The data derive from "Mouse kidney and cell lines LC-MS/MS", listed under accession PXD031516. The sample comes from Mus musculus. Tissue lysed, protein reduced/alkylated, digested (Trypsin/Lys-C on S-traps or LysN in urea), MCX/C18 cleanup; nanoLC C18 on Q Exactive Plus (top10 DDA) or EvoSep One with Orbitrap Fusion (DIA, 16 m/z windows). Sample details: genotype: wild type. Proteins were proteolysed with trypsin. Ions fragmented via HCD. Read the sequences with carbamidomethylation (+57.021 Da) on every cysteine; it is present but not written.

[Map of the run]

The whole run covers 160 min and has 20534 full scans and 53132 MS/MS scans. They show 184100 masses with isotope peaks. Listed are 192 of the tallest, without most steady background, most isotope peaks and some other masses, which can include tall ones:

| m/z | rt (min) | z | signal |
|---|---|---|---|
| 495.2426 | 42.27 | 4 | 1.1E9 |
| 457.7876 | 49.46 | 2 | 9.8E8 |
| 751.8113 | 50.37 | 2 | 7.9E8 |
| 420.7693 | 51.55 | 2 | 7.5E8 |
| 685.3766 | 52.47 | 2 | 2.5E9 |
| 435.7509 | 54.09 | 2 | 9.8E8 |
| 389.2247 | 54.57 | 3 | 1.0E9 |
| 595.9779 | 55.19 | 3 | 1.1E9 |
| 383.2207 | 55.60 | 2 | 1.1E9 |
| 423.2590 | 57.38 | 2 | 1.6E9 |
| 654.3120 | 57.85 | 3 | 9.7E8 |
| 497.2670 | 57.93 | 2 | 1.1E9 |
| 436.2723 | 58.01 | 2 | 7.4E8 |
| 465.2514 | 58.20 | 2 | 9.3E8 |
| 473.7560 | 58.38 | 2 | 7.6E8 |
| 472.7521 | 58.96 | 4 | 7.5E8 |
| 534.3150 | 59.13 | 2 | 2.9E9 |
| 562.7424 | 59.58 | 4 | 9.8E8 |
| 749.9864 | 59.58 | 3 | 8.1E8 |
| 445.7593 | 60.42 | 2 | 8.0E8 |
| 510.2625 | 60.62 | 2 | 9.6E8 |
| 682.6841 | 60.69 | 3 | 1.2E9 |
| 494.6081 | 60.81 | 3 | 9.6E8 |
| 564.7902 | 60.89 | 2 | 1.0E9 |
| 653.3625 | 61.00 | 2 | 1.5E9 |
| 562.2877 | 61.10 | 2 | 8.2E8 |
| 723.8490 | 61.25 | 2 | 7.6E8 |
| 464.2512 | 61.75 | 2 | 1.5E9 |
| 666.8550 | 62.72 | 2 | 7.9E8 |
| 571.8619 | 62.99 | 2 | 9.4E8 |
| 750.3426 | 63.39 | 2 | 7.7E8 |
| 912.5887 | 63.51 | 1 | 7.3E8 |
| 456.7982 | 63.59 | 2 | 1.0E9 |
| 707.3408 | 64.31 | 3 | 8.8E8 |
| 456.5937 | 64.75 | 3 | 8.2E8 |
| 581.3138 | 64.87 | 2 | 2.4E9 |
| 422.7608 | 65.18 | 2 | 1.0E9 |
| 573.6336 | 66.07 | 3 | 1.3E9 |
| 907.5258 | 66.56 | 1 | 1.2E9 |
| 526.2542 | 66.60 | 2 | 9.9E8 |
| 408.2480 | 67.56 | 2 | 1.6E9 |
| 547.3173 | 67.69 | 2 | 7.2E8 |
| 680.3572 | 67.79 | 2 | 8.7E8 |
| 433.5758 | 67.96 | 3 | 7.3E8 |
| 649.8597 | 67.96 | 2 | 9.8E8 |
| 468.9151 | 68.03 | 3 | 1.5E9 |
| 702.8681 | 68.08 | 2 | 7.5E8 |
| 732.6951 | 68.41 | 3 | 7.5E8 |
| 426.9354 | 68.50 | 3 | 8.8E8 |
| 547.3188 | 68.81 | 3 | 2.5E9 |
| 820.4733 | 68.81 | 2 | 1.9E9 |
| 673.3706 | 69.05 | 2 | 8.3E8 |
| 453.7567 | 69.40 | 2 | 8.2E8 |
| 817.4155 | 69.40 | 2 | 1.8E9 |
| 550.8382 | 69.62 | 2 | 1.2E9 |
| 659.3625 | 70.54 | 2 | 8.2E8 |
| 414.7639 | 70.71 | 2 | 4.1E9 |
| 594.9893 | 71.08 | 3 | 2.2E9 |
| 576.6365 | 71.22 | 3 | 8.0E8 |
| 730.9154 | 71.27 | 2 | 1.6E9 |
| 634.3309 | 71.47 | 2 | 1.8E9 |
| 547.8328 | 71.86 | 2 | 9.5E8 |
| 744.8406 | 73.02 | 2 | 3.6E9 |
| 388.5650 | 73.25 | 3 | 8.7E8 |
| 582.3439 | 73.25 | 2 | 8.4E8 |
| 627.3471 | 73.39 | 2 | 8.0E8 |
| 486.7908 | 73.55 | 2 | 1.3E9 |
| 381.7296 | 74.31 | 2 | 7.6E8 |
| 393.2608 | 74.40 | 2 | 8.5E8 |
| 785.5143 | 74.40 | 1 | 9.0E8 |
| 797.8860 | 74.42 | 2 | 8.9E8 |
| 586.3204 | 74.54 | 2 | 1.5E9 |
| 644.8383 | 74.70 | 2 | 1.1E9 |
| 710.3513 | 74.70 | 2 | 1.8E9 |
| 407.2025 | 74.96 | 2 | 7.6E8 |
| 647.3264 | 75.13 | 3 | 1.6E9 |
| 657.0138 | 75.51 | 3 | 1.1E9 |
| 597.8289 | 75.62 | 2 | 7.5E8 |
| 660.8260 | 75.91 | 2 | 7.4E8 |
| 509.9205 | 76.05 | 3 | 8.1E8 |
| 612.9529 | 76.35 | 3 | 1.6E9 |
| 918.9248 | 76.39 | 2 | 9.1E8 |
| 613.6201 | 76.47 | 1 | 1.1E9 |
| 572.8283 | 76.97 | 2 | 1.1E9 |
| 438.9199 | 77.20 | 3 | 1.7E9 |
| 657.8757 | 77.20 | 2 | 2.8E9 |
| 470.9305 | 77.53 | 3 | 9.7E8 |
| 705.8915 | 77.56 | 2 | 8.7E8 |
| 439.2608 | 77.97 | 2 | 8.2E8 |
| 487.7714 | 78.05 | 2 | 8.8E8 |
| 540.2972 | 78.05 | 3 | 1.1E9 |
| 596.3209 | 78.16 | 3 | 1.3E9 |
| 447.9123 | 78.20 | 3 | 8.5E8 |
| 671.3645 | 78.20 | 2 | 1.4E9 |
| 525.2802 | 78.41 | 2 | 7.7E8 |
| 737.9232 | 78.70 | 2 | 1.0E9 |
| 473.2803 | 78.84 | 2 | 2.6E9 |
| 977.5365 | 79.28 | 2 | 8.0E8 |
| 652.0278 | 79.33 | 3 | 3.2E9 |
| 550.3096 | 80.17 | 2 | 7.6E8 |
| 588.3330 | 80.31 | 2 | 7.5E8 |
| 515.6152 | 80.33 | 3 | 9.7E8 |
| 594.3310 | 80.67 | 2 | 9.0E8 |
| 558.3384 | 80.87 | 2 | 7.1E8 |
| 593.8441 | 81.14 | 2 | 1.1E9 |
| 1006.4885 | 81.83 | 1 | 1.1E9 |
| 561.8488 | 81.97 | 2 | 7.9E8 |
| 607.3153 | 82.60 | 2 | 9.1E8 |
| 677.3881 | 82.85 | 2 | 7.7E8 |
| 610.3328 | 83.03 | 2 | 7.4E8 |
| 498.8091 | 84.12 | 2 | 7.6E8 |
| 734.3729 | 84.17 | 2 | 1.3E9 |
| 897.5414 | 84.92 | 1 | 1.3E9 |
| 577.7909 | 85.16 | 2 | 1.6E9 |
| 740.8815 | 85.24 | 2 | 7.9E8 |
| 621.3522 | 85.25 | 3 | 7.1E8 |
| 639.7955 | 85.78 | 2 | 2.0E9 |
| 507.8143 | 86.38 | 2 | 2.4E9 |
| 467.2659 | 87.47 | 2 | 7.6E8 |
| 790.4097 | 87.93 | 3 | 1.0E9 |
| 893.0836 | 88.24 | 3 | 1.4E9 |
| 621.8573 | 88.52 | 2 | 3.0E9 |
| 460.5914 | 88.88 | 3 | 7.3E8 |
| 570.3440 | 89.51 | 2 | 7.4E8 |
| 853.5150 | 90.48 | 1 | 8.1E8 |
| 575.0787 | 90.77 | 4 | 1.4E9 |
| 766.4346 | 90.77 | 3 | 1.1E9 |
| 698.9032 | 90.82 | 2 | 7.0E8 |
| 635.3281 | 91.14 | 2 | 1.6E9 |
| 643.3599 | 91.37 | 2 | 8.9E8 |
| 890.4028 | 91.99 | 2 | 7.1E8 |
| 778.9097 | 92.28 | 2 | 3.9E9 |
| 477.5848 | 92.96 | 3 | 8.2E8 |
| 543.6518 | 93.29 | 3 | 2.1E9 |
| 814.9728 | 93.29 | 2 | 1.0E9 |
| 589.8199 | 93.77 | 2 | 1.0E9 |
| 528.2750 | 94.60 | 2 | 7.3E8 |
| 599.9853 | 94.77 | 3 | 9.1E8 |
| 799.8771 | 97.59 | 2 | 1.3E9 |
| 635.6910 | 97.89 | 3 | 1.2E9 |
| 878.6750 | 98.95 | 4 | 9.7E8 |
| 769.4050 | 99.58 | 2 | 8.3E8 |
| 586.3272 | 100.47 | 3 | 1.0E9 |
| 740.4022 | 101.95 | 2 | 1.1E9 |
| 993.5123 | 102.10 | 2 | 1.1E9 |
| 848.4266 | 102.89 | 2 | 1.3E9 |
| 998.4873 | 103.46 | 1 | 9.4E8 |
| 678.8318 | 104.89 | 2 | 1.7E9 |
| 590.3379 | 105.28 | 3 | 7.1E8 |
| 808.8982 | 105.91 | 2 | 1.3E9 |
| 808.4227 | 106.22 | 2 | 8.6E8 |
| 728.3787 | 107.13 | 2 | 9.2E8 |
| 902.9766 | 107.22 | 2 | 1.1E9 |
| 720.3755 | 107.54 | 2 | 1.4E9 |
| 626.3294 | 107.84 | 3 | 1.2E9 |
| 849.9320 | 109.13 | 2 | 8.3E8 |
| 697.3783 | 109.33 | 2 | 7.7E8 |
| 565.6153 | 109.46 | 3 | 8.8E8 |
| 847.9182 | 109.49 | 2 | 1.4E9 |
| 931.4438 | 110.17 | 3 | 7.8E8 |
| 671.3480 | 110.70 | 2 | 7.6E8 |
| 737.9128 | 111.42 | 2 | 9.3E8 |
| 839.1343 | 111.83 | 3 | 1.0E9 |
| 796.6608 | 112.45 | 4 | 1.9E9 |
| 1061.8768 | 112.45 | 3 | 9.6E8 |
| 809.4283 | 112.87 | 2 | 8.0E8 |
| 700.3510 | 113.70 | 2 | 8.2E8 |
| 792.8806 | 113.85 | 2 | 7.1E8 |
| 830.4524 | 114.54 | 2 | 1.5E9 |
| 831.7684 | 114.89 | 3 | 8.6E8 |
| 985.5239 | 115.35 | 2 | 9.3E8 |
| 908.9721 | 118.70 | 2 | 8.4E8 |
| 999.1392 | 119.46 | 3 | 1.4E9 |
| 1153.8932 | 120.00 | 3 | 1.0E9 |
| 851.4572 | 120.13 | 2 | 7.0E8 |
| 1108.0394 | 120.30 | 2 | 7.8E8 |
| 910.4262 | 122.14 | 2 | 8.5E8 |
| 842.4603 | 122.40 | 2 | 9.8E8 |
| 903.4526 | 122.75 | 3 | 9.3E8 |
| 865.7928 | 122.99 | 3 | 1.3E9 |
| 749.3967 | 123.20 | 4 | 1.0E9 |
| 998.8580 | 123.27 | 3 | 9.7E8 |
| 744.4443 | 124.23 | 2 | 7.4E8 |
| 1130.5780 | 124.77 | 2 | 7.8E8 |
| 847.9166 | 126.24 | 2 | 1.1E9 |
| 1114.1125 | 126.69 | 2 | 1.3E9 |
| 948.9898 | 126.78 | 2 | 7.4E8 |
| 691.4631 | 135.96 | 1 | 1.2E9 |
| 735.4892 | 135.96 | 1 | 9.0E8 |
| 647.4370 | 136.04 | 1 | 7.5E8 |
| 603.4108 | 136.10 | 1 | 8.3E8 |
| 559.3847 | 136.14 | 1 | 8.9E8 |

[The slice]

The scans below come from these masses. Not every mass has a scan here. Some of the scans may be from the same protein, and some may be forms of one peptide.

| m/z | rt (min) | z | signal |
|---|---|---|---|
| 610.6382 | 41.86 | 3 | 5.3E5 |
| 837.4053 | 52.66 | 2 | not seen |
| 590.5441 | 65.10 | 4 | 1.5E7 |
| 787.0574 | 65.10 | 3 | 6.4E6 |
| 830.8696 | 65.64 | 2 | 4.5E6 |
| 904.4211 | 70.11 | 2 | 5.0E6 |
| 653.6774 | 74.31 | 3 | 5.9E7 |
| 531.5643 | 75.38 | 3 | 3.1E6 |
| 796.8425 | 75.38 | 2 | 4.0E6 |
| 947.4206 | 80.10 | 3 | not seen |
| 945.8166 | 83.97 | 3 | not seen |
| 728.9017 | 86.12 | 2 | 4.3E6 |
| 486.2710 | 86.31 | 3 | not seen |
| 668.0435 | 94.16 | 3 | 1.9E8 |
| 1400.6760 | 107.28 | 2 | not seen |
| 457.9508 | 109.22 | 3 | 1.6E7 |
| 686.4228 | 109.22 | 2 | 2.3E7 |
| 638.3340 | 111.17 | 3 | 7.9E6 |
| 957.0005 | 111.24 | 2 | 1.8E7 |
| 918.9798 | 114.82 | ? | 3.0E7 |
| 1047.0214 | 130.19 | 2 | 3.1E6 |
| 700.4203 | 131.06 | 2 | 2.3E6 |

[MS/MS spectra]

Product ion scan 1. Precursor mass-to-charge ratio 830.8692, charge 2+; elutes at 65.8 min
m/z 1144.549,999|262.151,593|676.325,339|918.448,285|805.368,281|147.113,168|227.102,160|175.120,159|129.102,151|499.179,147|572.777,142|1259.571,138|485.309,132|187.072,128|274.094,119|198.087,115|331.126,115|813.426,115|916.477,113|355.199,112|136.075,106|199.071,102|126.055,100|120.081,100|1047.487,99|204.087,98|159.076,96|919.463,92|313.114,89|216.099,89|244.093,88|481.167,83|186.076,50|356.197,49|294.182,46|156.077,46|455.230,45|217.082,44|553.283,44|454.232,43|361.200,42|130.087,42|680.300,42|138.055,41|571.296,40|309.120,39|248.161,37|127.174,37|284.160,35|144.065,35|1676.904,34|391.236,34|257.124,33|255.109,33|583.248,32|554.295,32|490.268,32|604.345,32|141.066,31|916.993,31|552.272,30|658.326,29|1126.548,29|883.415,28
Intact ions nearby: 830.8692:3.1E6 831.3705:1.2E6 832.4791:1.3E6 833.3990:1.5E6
Peptide call: GEGGTDPELEGELDSR
Assignment confidence: confident, 99%
Runners-up: -
Protein: Anaphase-promoting complex subunit 2 (Anapc2, Q8BZQ7)
Peak annotations:
| m/z | ion |
|---|---|
| 159.076 | a2 |
| 175.120 | y1 |
| 187.072 | b2 |
| 199.071 | internal TD-18 |
| 216.099 | a3 |
| 217.082 | internal TD |
| 227.102 | internal PE |
| 244.093 | b3 |
| 262.151 | y2 |
| 331.126 | internal GGTD |
| 499.179 | b6-18 |
| 572.777 | y10^2+ |
| 676.325 | y6 |
| 805.368 | y7 |
| 918.448 | y8 |
| 1047.487 | y9 |
| 1126.548 | y10-18 |
| 1144.549 | y10 |
| 1259.571 | y11 |

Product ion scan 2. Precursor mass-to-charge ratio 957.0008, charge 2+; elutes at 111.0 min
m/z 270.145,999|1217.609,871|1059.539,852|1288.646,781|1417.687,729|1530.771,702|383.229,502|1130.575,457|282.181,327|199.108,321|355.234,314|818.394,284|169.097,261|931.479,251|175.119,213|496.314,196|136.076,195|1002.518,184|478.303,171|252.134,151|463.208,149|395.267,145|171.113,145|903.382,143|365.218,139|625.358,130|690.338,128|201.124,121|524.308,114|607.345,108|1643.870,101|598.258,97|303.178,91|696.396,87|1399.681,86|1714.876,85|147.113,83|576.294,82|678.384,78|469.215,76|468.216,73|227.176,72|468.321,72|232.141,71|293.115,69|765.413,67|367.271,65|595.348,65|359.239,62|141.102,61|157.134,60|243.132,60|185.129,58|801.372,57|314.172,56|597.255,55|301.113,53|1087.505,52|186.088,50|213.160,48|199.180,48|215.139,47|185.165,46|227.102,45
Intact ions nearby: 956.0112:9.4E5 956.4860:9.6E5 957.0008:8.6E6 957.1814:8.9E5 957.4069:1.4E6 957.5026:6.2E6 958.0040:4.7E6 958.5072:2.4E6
Peptide call: TPAILEASAGAIQNLCAGR
Assignment confidence: confident, 99%
Runners-up: -
Protein: Catenin delta-1 (Ctnnd1, P30999)
Peak annotations:
| m/z | ion |
|---|---|
| 141.102 | internal PA-28 |
| 157.134 | internal AI-28 |
| 169.097 | internal PA |
| 171.113 | a2 |
| 175.119 | y1 |
| 185.129 | internal AI |
| 199.108 | b2 |
| 199.180 | internal IL-28 |
| 215.139 | internal LE-28 |
| 227.176 | internal IL |
| 232.141 | y2 |
| 243.132 | internal LE |
| 252.134 | b3-18 |
| 270.145 | b3 |
| 282.181 | internal PAI |
| 303.178 | y3 |
| 314.172 | internal LEA |
| 355.234 | a4 |
| 365.218 | b4-18 |
| 383.229 | b4 |
| 395.267 | internal PAIL |
| 463.208 | y4 |
| 468.321 | a5 |
| 478.303 | b5-18 |
| 496.314 | b5 |
| 524.308 | internal PAILE |
| 576.294 | y5 |
| 595.348 | internal PAILEA |
| 607.345 | b6-18 |
| 625.358 | b6 |
| 678.384 | b7-18 |
| 690.338 | y6 |
| 696.396 | b7 |
| 765.413 | b8-18 |
| 801.372 | y7-17 |
| 818.394 | y7 |
| 931.479 | y8 |
| 1002.518 | y9 |
| 1059.539 | y10 |
| 1130.575 | y11 |
| 1217.609 | y12 |
| 1288.646 | y13 |
| 1399.681 | y14-18 |
| 1417.687 | y14 |
| 1530.771 | y15 |
| 1643.870 | y16 |

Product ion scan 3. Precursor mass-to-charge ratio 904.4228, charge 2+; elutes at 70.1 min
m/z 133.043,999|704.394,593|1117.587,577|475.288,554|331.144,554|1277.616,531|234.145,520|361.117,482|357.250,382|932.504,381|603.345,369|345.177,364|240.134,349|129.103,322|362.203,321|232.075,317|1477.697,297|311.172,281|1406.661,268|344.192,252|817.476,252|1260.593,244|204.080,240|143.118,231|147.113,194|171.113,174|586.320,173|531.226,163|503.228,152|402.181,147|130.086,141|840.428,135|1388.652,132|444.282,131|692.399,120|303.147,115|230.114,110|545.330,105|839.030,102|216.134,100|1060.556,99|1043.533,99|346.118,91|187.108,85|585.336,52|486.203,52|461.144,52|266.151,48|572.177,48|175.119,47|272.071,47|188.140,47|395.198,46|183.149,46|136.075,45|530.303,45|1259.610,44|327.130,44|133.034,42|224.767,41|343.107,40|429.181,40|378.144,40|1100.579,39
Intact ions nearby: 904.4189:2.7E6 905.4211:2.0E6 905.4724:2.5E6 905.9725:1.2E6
Peptide call: GLCAECGQDLTQLQSK
Assignment confidence: confident, 99%
Runners-up: -
Protein: RNA polymerase II subunit A C-terminal domain phosphatase (Ctdp1, Q7TSG2)
Peak annotations:
| m/z | ion |
|---|---|
| 129.103 | y1-18 |
| 130.086 | y1-17 |
| 133.043 | immonium C(cam) |
| 143.118 | a2 |
| 147.113 | y1 |
| 171.113 | b2 |
| 204.080 | internal CA-28 |
| 216.134 | y2-18 |
| 230.114 | internal TQ |
| 232.075 | internal CA |
| 234.145 | y2 |
| 303.147 | a3 |
| 331.144 | b3 |
| 343.107 | internal CAE-18 |
| 344.192 | y3-18 |
| 345.177 | y3-17 |
| 346.118 | internal CGQ |
| 361.117 | internal CAE |
| 362.203 | y3 |
| 402.181 | b4 |
| 461.144 | internal CGQD |
| 475.288 | y4 |
| 503.228 | a5 |
| 531.226 | b5 |
| 585.336 | y5-18 |
| 586.320 | y5-17 |
| 603.345 | y5 |
| 704.394 | y6 |
| 817.476 | y7 |
| 932.504 | y8 |
| 1043.533 | y9-17 |
| 1060.556 | y9 |
| 1117.587 | y10 |
| 1259.610 | y11-18 |
| 1260.593 | y11-17 |
| 1277.616 | y11 |
| 1388.652 | y12-18 |
| 1406.661 | y12 |
| 1477.697 | y13 |

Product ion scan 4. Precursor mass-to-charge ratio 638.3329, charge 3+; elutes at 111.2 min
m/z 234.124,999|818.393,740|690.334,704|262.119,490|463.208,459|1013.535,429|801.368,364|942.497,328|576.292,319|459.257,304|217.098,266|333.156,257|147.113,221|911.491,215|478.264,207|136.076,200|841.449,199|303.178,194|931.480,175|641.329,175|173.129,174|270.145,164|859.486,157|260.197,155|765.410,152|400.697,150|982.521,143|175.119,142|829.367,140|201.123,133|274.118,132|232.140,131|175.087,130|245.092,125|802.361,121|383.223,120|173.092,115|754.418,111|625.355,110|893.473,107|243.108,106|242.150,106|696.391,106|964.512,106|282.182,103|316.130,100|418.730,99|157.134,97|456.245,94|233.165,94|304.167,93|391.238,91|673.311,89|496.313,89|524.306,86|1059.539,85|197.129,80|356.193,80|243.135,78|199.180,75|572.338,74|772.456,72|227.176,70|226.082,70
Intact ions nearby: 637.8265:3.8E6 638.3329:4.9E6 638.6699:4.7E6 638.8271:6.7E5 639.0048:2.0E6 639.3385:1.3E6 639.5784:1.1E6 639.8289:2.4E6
The same neutral mass as scan 2, in a different charge state and at about the same time. Recurring here: that scan's y2, y3, y4, y5, y6, y7, y8 and y10.
Peptide call: TPAILEASAGAIQNLCAGR
Assignment confidence: probable, 90%
Runners-up: -
Protein: Catenin delta-1 (Ctnnd1, P30999)
Peak annotations:
| m/z | ion |
|---|---|
| 175.119 | y1 |
| 232.140 | y2 |
| 242.150 | a3 |
| 270.145 | b3 |
| 282.182 | internal PAI |
| 303.178 | y3 |
| 356.193 | internal IQN |
| 463.208 | y4 |
| 496.313 | b5 |
| 524.306 | internal PAILE |
| 576.292 | y5 |
| 625.355 | b6 |
| 673.311 | y6-17 |
| 690.334 | y6 |
| 696.391 | b7 |
| 765.410 | b8-18 |
| 801.368 | y7-17 |
| 818.393 | y7 |
| 893.473 | b10-18 |
| 911.491 | b10 |
| 931.480 | y8 |
| 964.512 | b11-18 |
| 982.521 | b11 |
| 1059.539 | y10 |
Another precursor seems to contribute: NFATSLYSMIK, 2+, precursor 637.83. Ions: y1 147.113, y2 260.197, b2 262.119, b3 333.156, y3 391.238, y5 641.329, y6 754.418, y7 841.449, y8 942.497, y9 1013.535

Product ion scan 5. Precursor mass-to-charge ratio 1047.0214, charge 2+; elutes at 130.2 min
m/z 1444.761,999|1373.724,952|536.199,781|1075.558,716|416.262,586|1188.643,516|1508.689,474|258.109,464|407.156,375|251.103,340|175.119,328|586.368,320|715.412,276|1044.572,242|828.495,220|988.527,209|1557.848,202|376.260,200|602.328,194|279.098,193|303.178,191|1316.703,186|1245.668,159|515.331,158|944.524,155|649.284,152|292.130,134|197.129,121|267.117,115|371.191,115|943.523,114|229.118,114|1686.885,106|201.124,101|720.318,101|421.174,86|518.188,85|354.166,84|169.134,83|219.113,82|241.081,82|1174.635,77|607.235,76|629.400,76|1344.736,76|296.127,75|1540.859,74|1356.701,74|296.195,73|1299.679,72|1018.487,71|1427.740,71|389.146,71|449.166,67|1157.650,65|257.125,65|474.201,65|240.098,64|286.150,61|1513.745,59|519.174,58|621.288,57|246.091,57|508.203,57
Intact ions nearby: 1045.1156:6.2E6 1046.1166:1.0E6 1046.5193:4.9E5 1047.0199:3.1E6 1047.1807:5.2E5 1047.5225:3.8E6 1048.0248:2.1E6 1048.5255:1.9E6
Peptide call: DYQEIAGQLSCLEAVLQR
Assignment confidence: confident, 99%
Runners-up: -
Protein: Protein PML (Pml, Q60953)
Peak annotations:
| m/z | ion |
|---|---|
| 175.119 | y1 |
| 201.124 | internal LS |
| 240.098 | internal QE-18 |
| 251.103 | a2 |
| 257.125 | internal AGQ |
| 258.109 | internal QE |
| 279.098 | b2 |
| 286.150 | y2-17 |
| 292.130 | internal YQ |
| 303.178 | y2 |
| 371.191 | internal QEI |
| 389.146 | b3-18 |
| 407.156 | b3 |
| 416.262 | y3 |
| 421.174 | internal YQE |
| 474.201 | internal CLEA |
| 508.203 | a4 |
| 515.331 | y4 |
| 518.188 | b4-18 |
| 519.174 | b4-17 |
| 536.199 | b4 |
| 586.368 | y5 |
| 621.288 | a5 |
| 649.284 | b5 |
| 715.412 | y6 |
| 720.318 | b6 |
| 828.495 | y7 |
| 988.527 | y8 |
| 1018.487 | b9 |
| 1075.558 | y9 |
| 1188.643 | y10 |
| 1299.679 | y11-17 |
| 1316.703 | y11 |
| 1356.701 | y12-17 |
| 1373.724 | y12 |
| 1427.740 | y13-17 |
| 1444.761 | y13 |
| 1557.848 | y14 |
| 1686.885 | y15 |

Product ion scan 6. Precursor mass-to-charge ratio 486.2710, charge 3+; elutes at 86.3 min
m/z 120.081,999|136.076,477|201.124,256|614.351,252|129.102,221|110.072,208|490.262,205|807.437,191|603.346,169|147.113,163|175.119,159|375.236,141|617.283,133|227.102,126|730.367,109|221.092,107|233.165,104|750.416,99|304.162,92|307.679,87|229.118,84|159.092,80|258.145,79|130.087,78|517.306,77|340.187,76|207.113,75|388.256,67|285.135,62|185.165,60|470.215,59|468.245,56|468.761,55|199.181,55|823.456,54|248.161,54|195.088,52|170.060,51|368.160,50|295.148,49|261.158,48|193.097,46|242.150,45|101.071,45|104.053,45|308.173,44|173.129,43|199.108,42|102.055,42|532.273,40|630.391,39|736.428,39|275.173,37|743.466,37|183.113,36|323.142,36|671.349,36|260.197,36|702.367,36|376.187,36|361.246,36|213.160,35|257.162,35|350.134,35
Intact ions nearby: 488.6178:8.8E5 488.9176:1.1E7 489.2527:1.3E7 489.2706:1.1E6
Peptide call: FHGQFLLPELQK
Assignment confidence: confident, 99%
Runners-up: -
Protein: FYVE, RhoGEF and PH domain-containing protein 3 (Fgd3, O88842)
Peak annotations:
| m/z | ion |
|---|---|
| 101.071 | immonium Q |
| 102.055 | immonium E |
| 110.072 | immonium H |
| 120.081 | immonium F |
| 129.102 | y1-18 |
| 130.087 | y1-17 |
| 147.113 | y1 |
| 257.162 | y2-18 |
| 258.145 | y2-17 |
| 275.173 | y2 |
| 285.135 | b2 |
| 307.679 | y5^2+ |
| 340.187 | internal LPE |
| 388.256 | y3 |
| 468.245 | internal PELQ |
| 470.215 | b4 |
| 614.351 | y5 |
| 617.283 | b5 |
| 702.367 | a6 |
| 730.367 | b6 |

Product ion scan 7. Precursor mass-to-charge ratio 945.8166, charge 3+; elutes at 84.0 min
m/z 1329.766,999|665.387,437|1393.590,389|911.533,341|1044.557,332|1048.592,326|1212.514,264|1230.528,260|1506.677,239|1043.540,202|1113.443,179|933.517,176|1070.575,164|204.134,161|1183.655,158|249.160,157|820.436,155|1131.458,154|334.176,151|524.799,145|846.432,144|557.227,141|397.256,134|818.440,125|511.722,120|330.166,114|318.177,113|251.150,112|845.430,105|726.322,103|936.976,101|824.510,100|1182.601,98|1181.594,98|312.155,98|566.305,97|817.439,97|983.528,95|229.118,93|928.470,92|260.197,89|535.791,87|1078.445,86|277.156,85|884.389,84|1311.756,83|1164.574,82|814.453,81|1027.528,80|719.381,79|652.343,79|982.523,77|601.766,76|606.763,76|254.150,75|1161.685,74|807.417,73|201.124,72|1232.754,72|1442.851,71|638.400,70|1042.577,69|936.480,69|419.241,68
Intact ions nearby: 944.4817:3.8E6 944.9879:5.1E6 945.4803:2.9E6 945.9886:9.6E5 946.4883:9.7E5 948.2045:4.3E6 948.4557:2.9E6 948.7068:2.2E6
Peptide call: VETVHCSACSVYIPALHSSVQLHLK
Assignment confidence: confident, 99%
Runners-up: -
Protein: DBIRD complex subunit ZNF326 (Znf326, O88291)
Peak annotations:
| m/z | ion |
|---|---|
| 201.124 | a2 |
| 229.118 | b2 |
| 249.160 | internal YI-28 |
| 251.150 | internal LH |
| 260.197 | y2 |
| 277.156 | internal YI |
| 312.155 | b3-18 |
| 330.166 | b3 |
| 397.256 | y3 |
| 419.241 | internal PALH |
| 524.799 | y9^2+ |
| 557.227 | b10-18^2+ |
| 606.763 | b11-18^2+ |
| 638.400 | y5 |
| 665.387 | y12^2+ |
| 726.322 | b6 |
| 884.389 | b8 |
| 911.533 | y8 |
| 1048.592 | y9 |
| 1113.443 | b10-18 |
| 1131.458 | b10 |
| 1161.685 | y10 |
| 1212.514 | b11-18 |
| 1230.528 | b11 |
| 1311.756 | y12-18 |
| 1329.766 | y12 |
| 1393.590 | b12 |
| 1442.851 | y13 |
| 1506.677 | b13 |

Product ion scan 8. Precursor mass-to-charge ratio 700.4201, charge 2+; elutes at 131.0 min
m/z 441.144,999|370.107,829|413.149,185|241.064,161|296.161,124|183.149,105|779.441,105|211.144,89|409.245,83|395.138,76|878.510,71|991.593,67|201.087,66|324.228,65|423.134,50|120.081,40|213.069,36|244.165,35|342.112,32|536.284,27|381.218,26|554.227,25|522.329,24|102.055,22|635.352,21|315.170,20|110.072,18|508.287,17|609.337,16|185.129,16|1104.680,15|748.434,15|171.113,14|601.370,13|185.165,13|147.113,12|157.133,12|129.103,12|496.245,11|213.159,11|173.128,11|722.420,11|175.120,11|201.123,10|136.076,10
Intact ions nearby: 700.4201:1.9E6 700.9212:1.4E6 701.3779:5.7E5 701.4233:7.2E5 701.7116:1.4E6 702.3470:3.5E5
Peptide call: (+27.99)-GIPILVGLLDHPK
Assignment confidence: probable, 85%
Runners-up: -
Protein: Catenin delta-1 (Ctnnd1, P30999)
Peak annotations:
| m/z | ion |
|---|---|
| 110.072 | immonium H |
| 129.103 | y1-18 |
| 147.113 | y1 |
| 171.113 | a2 |
| 244.165 | y2 |
| 296.161 | b3 |
| 409.245 | b4 |
| 522.329 | b5 |
| 601.370 | y11^2+ |
| 609.337 | y5 |
| 722.420 | y6 |
| 779.441 | y7 |
| 878.510 | y8 |
| 991.593 | y9 |
| 1104.680 | y10 |

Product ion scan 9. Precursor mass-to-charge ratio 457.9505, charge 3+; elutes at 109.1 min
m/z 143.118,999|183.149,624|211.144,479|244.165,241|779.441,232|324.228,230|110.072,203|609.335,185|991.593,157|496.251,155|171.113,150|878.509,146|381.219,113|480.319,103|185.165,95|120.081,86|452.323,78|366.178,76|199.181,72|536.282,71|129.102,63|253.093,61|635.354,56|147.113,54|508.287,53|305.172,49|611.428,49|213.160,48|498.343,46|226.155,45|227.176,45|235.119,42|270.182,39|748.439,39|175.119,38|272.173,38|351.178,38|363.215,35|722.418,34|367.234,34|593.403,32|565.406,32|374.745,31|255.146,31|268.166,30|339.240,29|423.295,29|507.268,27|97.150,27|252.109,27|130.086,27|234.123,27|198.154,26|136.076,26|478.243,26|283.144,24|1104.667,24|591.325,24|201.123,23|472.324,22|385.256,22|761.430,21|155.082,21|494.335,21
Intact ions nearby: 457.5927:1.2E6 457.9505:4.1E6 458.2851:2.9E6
Against scan 8, this peptide measures about 28.00 Da lighter. Shared peaks include scan 8's y1, y2, y5, y6, y7, y8, y9 and y10. Moved by the same mass: that scan's b3 to 268.166, b5 to 494.335.
Peptide call: GIPILVGLLDHPK
Assignment confidence: confident, 99%
Runners-up: -
Protein: Catenin delta-1 (Ctnnd1, P30999)
Peak annotations:
| m/z | ion |
|---|---|
| 110.072 | immonium H |
| 129.102 | y1-18 |
| 130.086 | y1-17 |
| 143.118 | a2 |
| 147.113 | y1 |
| 171.113 | b2 |
| 183.149 | internal IP-28 |
| 185.165 | internal LV-28 |
| 199.181 | internal IL-28 |
| 211.144 | internal IP |
| 213.160 | internal LV |
| 226.155 | y2-18 |
| 227.176 | internal IL |
| 235.119 | internal HP |
| 244.165 | y2 |
| 253.093 | internal DH |
| 268.166 | b3 |
| 270.182 | internal LVG |
| 305.172 | y5^2+ |
| 324.228 | internal IPI |
| 363.215 | y3-18 |
| 366.178 | internal LDH |
| 423.295 | internal PILV |
| 478.243 | y4-18 |
| 480.319 | internal PILVG |
| 494.335 | b5 |
| 496.251 | y4 |
| 565.406 | a6 |
| 591.325 | y5-18 |
| 593.403 | b6 |
| 609.335 | y5 |
| 722.418 | y6 |
| 761.430 | y7-18 |
| 779.441 | y7 |
| 878.509 | y8 |
| 991.593 | y9 |
| 1104.667 | y10 |

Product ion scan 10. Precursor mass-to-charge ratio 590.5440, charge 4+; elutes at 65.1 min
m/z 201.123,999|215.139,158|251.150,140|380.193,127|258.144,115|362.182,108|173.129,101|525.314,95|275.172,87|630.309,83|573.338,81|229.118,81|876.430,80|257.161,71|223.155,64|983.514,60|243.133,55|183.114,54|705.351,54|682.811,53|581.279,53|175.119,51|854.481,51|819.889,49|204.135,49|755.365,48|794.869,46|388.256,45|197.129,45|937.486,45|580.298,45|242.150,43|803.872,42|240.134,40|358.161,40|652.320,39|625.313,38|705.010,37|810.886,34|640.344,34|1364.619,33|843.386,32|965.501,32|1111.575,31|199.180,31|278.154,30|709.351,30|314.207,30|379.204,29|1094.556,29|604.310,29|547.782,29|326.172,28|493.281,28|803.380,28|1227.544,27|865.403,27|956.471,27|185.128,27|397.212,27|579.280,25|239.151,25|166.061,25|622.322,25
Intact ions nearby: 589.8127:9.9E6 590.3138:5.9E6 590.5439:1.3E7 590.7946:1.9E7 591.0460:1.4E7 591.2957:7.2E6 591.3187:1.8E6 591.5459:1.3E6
Peptide call: DIELHLESSSHQETLDHIQK
Assignment confidence: confident, 99%
Runners-up: -
Protein: DBIRD complex subunit ZNF326 (Znf326, O88291)
Peak annotations:
| m/z | ion |
|---|---|
| 197.129 | internal TL-18 |
| 201.123 | a2 |
| 215.139 | internal TL |
| 223.155 | internal LH-28 |
| 229.118 | b2 |
| 242.150 | internal IQ |
| 243.133 | internal IE |
| 251.150 | internal LH |
| 257.161 | y2-18 |
| 258.144 | y2-17 |
| 275.172 | y2 |
| 358.161 | b3 |
| 362.182 | internal ELH-18 |
| 380.193 | internal ELH |
| 388.256 | y3 |
| 493.281 | internal IELH |
| 525.314 | y4 |
| 547.782 | y9-17^2+ |
| 630.309 | y16^3+ |
| 640.344 | y5 |
| 755.365 | y13^2+ |
| 794.869 | b14-18^2+ |
| 803.872 | b14^2+ |
| 810.886 | y14-18^2+ |
| 819.889 | y14^2+ |
| 854.481 | y7 |
| 876.430 | y15^2+ |
| 965.501 | y8-18 |
| 983.514 | y8 |
| 1094.556 | y9-17 |
| 1111.575 | y9 |

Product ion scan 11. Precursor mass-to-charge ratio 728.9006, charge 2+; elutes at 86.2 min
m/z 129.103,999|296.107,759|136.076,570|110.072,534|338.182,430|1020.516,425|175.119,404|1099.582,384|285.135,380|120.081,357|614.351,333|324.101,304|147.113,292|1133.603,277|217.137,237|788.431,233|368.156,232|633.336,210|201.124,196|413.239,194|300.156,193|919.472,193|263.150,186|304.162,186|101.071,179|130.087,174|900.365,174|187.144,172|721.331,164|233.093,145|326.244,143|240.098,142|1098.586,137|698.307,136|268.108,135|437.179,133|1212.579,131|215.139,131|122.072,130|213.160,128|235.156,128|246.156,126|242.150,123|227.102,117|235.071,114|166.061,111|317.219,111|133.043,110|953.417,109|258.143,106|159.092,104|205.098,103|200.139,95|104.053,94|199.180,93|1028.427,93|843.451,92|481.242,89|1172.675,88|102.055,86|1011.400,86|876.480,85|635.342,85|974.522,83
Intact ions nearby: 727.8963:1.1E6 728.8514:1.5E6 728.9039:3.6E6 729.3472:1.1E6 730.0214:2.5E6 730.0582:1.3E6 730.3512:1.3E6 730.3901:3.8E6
Same neutral mass as scan 6, in a different charge state and at about the same time. Shared peaks include that scan's b2, y1 and y5.
Peptide call: FHGQFLLPELQK
Assignment confidence: probable, 90%
Runners-up: -
Protein: FYVE, RhoGEF and PH domain-containing protein 3 (Fgd3, O88842)
Peak annotations:
| m/z | ion |
|---|---|
| 101.071 | immonium Q |
| 102.055 | immonium E |
| 110.072 | immonium H |
| 120.081 | immonium F |
| 129.103 | y1-18 |
| 130.087 | y1-17 |
| 147.113 | y1 |
| 258.143 | y2-17 |
| 285.135 | b2 |
| 614.351 | y5 |
| 843.451 | b7 |
| 1172.675 | y10 |
Another precursor seems to contribute: CYLTMTQALEAR, 2+, precursor 728.85. Ions: y1 175.119, y2 246.156, b2 324.101, y7 788.431, y8 919.472, y9 1020.516, y10 1133.603

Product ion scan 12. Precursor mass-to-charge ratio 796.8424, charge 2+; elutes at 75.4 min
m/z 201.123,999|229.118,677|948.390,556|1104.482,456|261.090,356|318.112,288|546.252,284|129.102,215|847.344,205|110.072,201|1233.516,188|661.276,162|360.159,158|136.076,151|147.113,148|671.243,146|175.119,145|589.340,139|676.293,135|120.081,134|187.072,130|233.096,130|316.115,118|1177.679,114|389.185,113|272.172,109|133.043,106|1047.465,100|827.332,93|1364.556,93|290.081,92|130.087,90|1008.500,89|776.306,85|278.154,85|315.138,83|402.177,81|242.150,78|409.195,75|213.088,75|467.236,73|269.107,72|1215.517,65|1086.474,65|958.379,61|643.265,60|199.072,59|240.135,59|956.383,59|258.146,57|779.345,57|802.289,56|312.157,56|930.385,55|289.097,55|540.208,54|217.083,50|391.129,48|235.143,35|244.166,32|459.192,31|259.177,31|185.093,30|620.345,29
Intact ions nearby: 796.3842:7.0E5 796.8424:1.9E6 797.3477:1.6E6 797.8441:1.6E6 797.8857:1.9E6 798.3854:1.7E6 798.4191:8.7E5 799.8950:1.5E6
Peptide call: DIMEGVTADDHMMK
Assignment confidence: confident, 99%
Runners-up: -
Protein: DBIRD complex subunit ZNF326 (Znf326, O88291)
Peak annotations:
| m/z | ion |
|---|---|
| 110.072 | immonium H |
| 129.102 | y1-18 |
| 130.087 | y1-17 |
| 147.113 | y1 |
| 187.072 | internal EG |
| 201.123 | a2 |
| 229.118 | b2 |
| 233.096 | internal ME-28 |
| 240.135 | internal GVT-18 |
| 258.146 | internal GVT |
| 261.090 | internal ME |
| 269.107 | internal HM |
| 278.154 | y2 |
| 318.112 | internal MEG |
| 360.159 | b3 |
| 409.195 | y3 |
| 546.252 | y4 |
| 643.265 | y5-18 |
| 661.276 | y5 |
| 776.306 | y6 |
| 847.344 | y7 |
| 930.385 | y8-18 |
| 948.390 | y8 |
| 1047.465 | y9 |
| 1086.474 | y10-18 |
| 1104.482 | y10 |
| 1215.517 | y11-18 |
| 1233.516 | y11 |
| 1364.556 | y12 |

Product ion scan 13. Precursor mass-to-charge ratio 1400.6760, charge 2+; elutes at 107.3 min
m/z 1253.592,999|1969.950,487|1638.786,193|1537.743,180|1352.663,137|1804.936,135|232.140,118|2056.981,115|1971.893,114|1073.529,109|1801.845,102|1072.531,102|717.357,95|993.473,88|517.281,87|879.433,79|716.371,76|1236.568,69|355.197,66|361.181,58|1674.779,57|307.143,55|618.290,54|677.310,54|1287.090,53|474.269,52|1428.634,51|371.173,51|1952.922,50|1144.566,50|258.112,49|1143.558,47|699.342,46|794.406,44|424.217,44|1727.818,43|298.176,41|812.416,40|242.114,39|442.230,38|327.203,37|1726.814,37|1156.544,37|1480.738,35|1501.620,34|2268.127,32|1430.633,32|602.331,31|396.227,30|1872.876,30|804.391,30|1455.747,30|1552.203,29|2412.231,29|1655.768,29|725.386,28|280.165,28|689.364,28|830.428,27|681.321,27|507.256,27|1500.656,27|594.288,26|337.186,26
Peptide call: TSSISGPLSPAYTGQVPYNYNQLEGR as its M+1 isotope
Assignment confidence: probable, 90%
Runners-up: -
Peak annotations:
| m/z | ion |
|---|---|
| 232.140 | y2 |
| 242.114 | internal SGP |
| 258.112 | b3-18 |
| 280.165 | internal PLS-18 |
| 298.176 | internal PLS |
| 355.197 | internal ISGP |
| 361.181 | y3 |
| 474.269 | y4 |
| 602.331 | y5 |
| 618.290 | internal PAYTGQ |
| 699.342 | y6-17 |
| 716.371 | y6 |
| 725.386 | b8-18 |
| 812.416 | b9-18 |
| 830.428 | b9 |
| 879.433 | y7 |
| 993.473 | y8 |
| 1143.558 | b12-18 |
| 1144.566 | b12-18 13C |
| 1156.544 | y9 |
| 1236.568 | y10-17 |
| 1253.592 | y10 |
| 1352.663 | y11 |
| 1480.738 | y12 |
| 1537.743 | y13 |
| 1638.786 | y14 |
| 1801.845 | y15 |
| 1872.876 | y16 |
| 1952.922 | y17-17 |
| 1969.950 | y17 |
| 2056.981 | y18 |

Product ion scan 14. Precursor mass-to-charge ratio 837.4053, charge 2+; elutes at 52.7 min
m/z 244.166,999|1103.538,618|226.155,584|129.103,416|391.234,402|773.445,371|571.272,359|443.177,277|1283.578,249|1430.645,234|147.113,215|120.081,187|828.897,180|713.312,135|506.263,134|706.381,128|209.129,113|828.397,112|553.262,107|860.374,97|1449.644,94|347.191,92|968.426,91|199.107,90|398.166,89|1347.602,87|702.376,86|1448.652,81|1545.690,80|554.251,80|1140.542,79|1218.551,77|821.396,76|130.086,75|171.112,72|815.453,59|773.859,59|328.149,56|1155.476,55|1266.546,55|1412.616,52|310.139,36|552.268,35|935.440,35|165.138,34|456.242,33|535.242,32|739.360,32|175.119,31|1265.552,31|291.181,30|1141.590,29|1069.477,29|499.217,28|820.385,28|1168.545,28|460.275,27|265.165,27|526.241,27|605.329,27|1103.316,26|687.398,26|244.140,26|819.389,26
Peptide call: KPTEDPANDTVDFPK
Assignment confidence: confident, 99%
Runners-up: -
Protein: Catenin delta-1 (Ctnnd1, P30999)
Peak annotations:
| m/z | ion |
|---|---|
| 120.081 | immonium F |
| 129.103 | y1-18 |
| 130.086 | y1-17 |
| 147.113 | y1 |
| 171.112 | internal PT-28 |
| 199.107 | internal PT |
| 209.129 | b2-17 |
| 226.155 | b2 |
| 244.166 | y2 |
| 310.139 | internal PTE-18 |
| 328.149 | internal PTE |
| 391.234 | y3 |
| 398.166 | internal DPAN |
| 443.177 | internal PTED |
| 456.242 | b4 |
| 499.217 | internal PANDT |
| 506.263 | y4 |
| 526.241 | b10-18^2+ |
| 535.242 | b10^2+ |
| 552.268 | y10^2+ |
| 553.262 | b5-18 |
| 554.251 | b5-17 |
| 571.272 | b5 |
| 605.329 | y5 |
| 706.381 | y6 |
| 739.360 | b7 |
| 821.396 | y7 |
| 828.397 | precursor-18^2+ |
| 828.897 | precursor-17^2+ |
| 935.440 | y8 |
| 968.426 | b9 |
| 1069.477 | b10 |
| 1103.538 | y10 |
| 1168.545 | b11 |
| 1218.551 | y11 |
| 1265.552 | b12-18 |
| 1266.546 | b12-17 |
| 1283.578 | b12 |
| 1347.602 | y12 |
| 1412.616 | b13-18 |
| 1430.645 | b13 |
| 1448.652 | y13 |
| 1449.644 | y13 13C |
| 1545.690 | y14 |

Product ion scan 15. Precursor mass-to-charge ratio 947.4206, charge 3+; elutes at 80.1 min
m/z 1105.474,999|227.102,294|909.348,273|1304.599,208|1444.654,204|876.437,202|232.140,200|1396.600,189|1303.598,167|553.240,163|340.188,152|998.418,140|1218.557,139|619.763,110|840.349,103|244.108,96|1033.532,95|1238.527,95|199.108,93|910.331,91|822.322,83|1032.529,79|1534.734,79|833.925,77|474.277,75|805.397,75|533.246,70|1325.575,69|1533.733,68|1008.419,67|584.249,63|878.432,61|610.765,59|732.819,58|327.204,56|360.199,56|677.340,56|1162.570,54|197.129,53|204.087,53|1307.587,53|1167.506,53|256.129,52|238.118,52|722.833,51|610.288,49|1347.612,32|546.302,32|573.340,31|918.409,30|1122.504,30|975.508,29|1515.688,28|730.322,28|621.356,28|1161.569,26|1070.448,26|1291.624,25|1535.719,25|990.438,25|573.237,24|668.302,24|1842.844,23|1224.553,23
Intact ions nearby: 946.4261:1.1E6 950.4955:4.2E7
Peptide call: ASPASSSSGHEPTEAPELPVSCEWDGR
Assignment confidence: probable, 90%
Runners-up: -
Protein: RNA polymerase II subunit A C-terminal domain phosphatase (Ctdp1, Q7TSG2)
Peak annotations:
| m/z | ion |
|---|---|
| 197.129 | internal PV |
| 199.108 | internal PT |
| 227.102 | internal EP |
| 232.140 | y2 |
| 238.118 | b3-18 |
| 256.129 | b3 |
| 340.188 | internal PEL |
| 533.246 | y4 |
| 553.240 | y9^2+ |
| 573.237 | internal PVSCE |
| 722.833 | y12^2+ |
| 822.322 | y6 |
| 909.348 | y7 |
| 998.418 | b11 |
| 1008.419 | y8 |
| 1105.474 | y9 |
| 1218.557 | y10 |
| 1347.612 | y11 |
| 1396.600 | b15 |
| 1444.654 | y12 |
| 1515.688 | y13 |
| 1842.844 | y16 |

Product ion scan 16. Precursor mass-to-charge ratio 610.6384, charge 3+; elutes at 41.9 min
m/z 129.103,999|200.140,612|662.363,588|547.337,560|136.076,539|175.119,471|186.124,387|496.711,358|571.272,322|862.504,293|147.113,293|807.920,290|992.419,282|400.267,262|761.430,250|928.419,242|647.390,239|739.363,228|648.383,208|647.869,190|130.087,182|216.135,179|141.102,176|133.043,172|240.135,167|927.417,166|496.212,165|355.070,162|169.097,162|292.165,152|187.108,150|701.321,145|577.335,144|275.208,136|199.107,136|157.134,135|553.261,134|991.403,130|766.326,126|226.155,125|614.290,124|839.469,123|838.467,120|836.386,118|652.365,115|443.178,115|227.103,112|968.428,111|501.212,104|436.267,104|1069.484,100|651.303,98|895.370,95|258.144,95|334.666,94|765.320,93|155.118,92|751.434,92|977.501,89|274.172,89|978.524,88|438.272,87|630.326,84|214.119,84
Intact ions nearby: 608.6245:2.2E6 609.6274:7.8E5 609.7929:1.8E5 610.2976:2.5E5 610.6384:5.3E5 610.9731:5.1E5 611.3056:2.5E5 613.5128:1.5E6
Compared with scan 14, the neutral mass is about 156.10 Da heavier. Shared peaks include scan 14's b2, b5, b7, b9 and b10. Shifted by that mass: scan 14's y2 to 400.267 (y3 here), y3 to 547.337 (y4 here), y4 to 662.363 (y5 here), y5 to 761.430 (y6 here), y7 to 977.501 (y8 here).
Peptide call: KPTEDPANDTVDFPKR
Assignment confidence: confident, 99%
Runners-up: -
Protein: Catenin delta-1 (Ctnnd1, P30999)
Peak annotations:
| m/z | ion |
|---|---|
| 175.119 | y1 |
| 226.155 | b2 |
| 274.172 | y4^2+ |
| 334.666 | b6^2+ |
| 400.267 | y3 |
| 443.178 | internal PTED |
| 547.337 | y4 |
| 553.261 | b5-18 |
| 571.272 | b5 |
| 630.326 | y11^2+ |
| 651.303 | b6-17 |
| 662.363 | y5 |
| 739.363 | b7 |
| 761.430 | y6 |
| 836.386 | b8-17 |
| 968.428 | b9 |
| 977.501 | y8 |
| 1069.484 | b10 |

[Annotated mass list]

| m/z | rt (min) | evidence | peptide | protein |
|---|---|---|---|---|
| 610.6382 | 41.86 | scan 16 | KPTEDPANDTVDFPKR | Ctnnd1 |
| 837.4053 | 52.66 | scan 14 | KPTEDPANDTVDFPK | Ctnnd1 |
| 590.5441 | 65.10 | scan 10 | DIELHLESSSHQETLDHIQK | Znf326 |
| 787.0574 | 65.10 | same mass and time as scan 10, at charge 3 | DIELHLESSSHQETLDHIQK | Znf326 |
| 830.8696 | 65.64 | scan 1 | GEGGTDPELEGELDSR | Anapc2 |
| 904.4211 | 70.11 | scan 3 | GLCAECGQDLTQLQSK | Ctdp1 |
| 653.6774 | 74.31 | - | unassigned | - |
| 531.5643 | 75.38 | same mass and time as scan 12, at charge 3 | DIMEGVTADDHMMK | Znf326 |
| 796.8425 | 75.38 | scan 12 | DIMEGVTADDHMMK | Znf326 |
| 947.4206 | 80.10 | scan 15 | ASPASSSSGHEPTEAPELPVSCEWDGR | Ctdp1 |
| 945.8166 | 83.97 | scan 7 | VETVHCSACSVYIPALHSSVQLHLK | Znf326 |
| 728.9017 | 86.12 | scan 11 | FHGQFLLPELQK | Fgd3 |
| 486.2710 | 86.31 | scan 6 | FHGQFLLPELQK | Fgd3 |
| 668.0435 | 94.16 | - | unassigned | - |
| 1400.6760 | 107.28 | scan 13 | TSSISGPLSPAYTGQVPYNYNQLEGR as its M+1 isotope | - |
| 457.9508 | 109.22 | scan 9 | GIPILVGLLDHPK | Ctnnd1 |
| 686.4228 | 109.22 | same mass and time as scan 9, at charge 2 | GIPILVGLLDHPK | Ctnnd1 |
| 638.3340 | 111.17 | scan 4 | TPAILEASAGAIQNLCAGR | Ctnnd1 |
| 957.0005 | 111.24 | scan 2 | TPAILEASAGAIQNLCAGR | Ctnnd1 |
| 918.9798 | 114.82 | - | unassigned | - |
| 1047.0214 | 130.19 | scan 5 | DYQEIAGQLSCLEAVLQR | Pml |
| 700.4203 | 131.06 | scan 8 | (+27.99)-GIPILVGLLDHPK | Ctnnd1 |

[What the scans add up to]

- Scans 2, 4, 8, 9, 14 and 16: 4 peptides of Catenin delta-1 (Ctnnd1, P30999). These scans cover residues 409-421, 634-649 and 677-695 of its 938 residues.
- Scans 3 and 15: 2 peptides of RNA polymerase II subunit A C-terminal domain phosphatase (Ctdp1, Q7TSG2). These scans cover residues 122-137 and 410-436 of its 960 residues.
- Scans 7, 10 and 12: 3 peptides of DBIRD complex subunit ZNF326 (Znf326, O88291). These scans cover residues 326-345 and 388-426 of its 580 residues.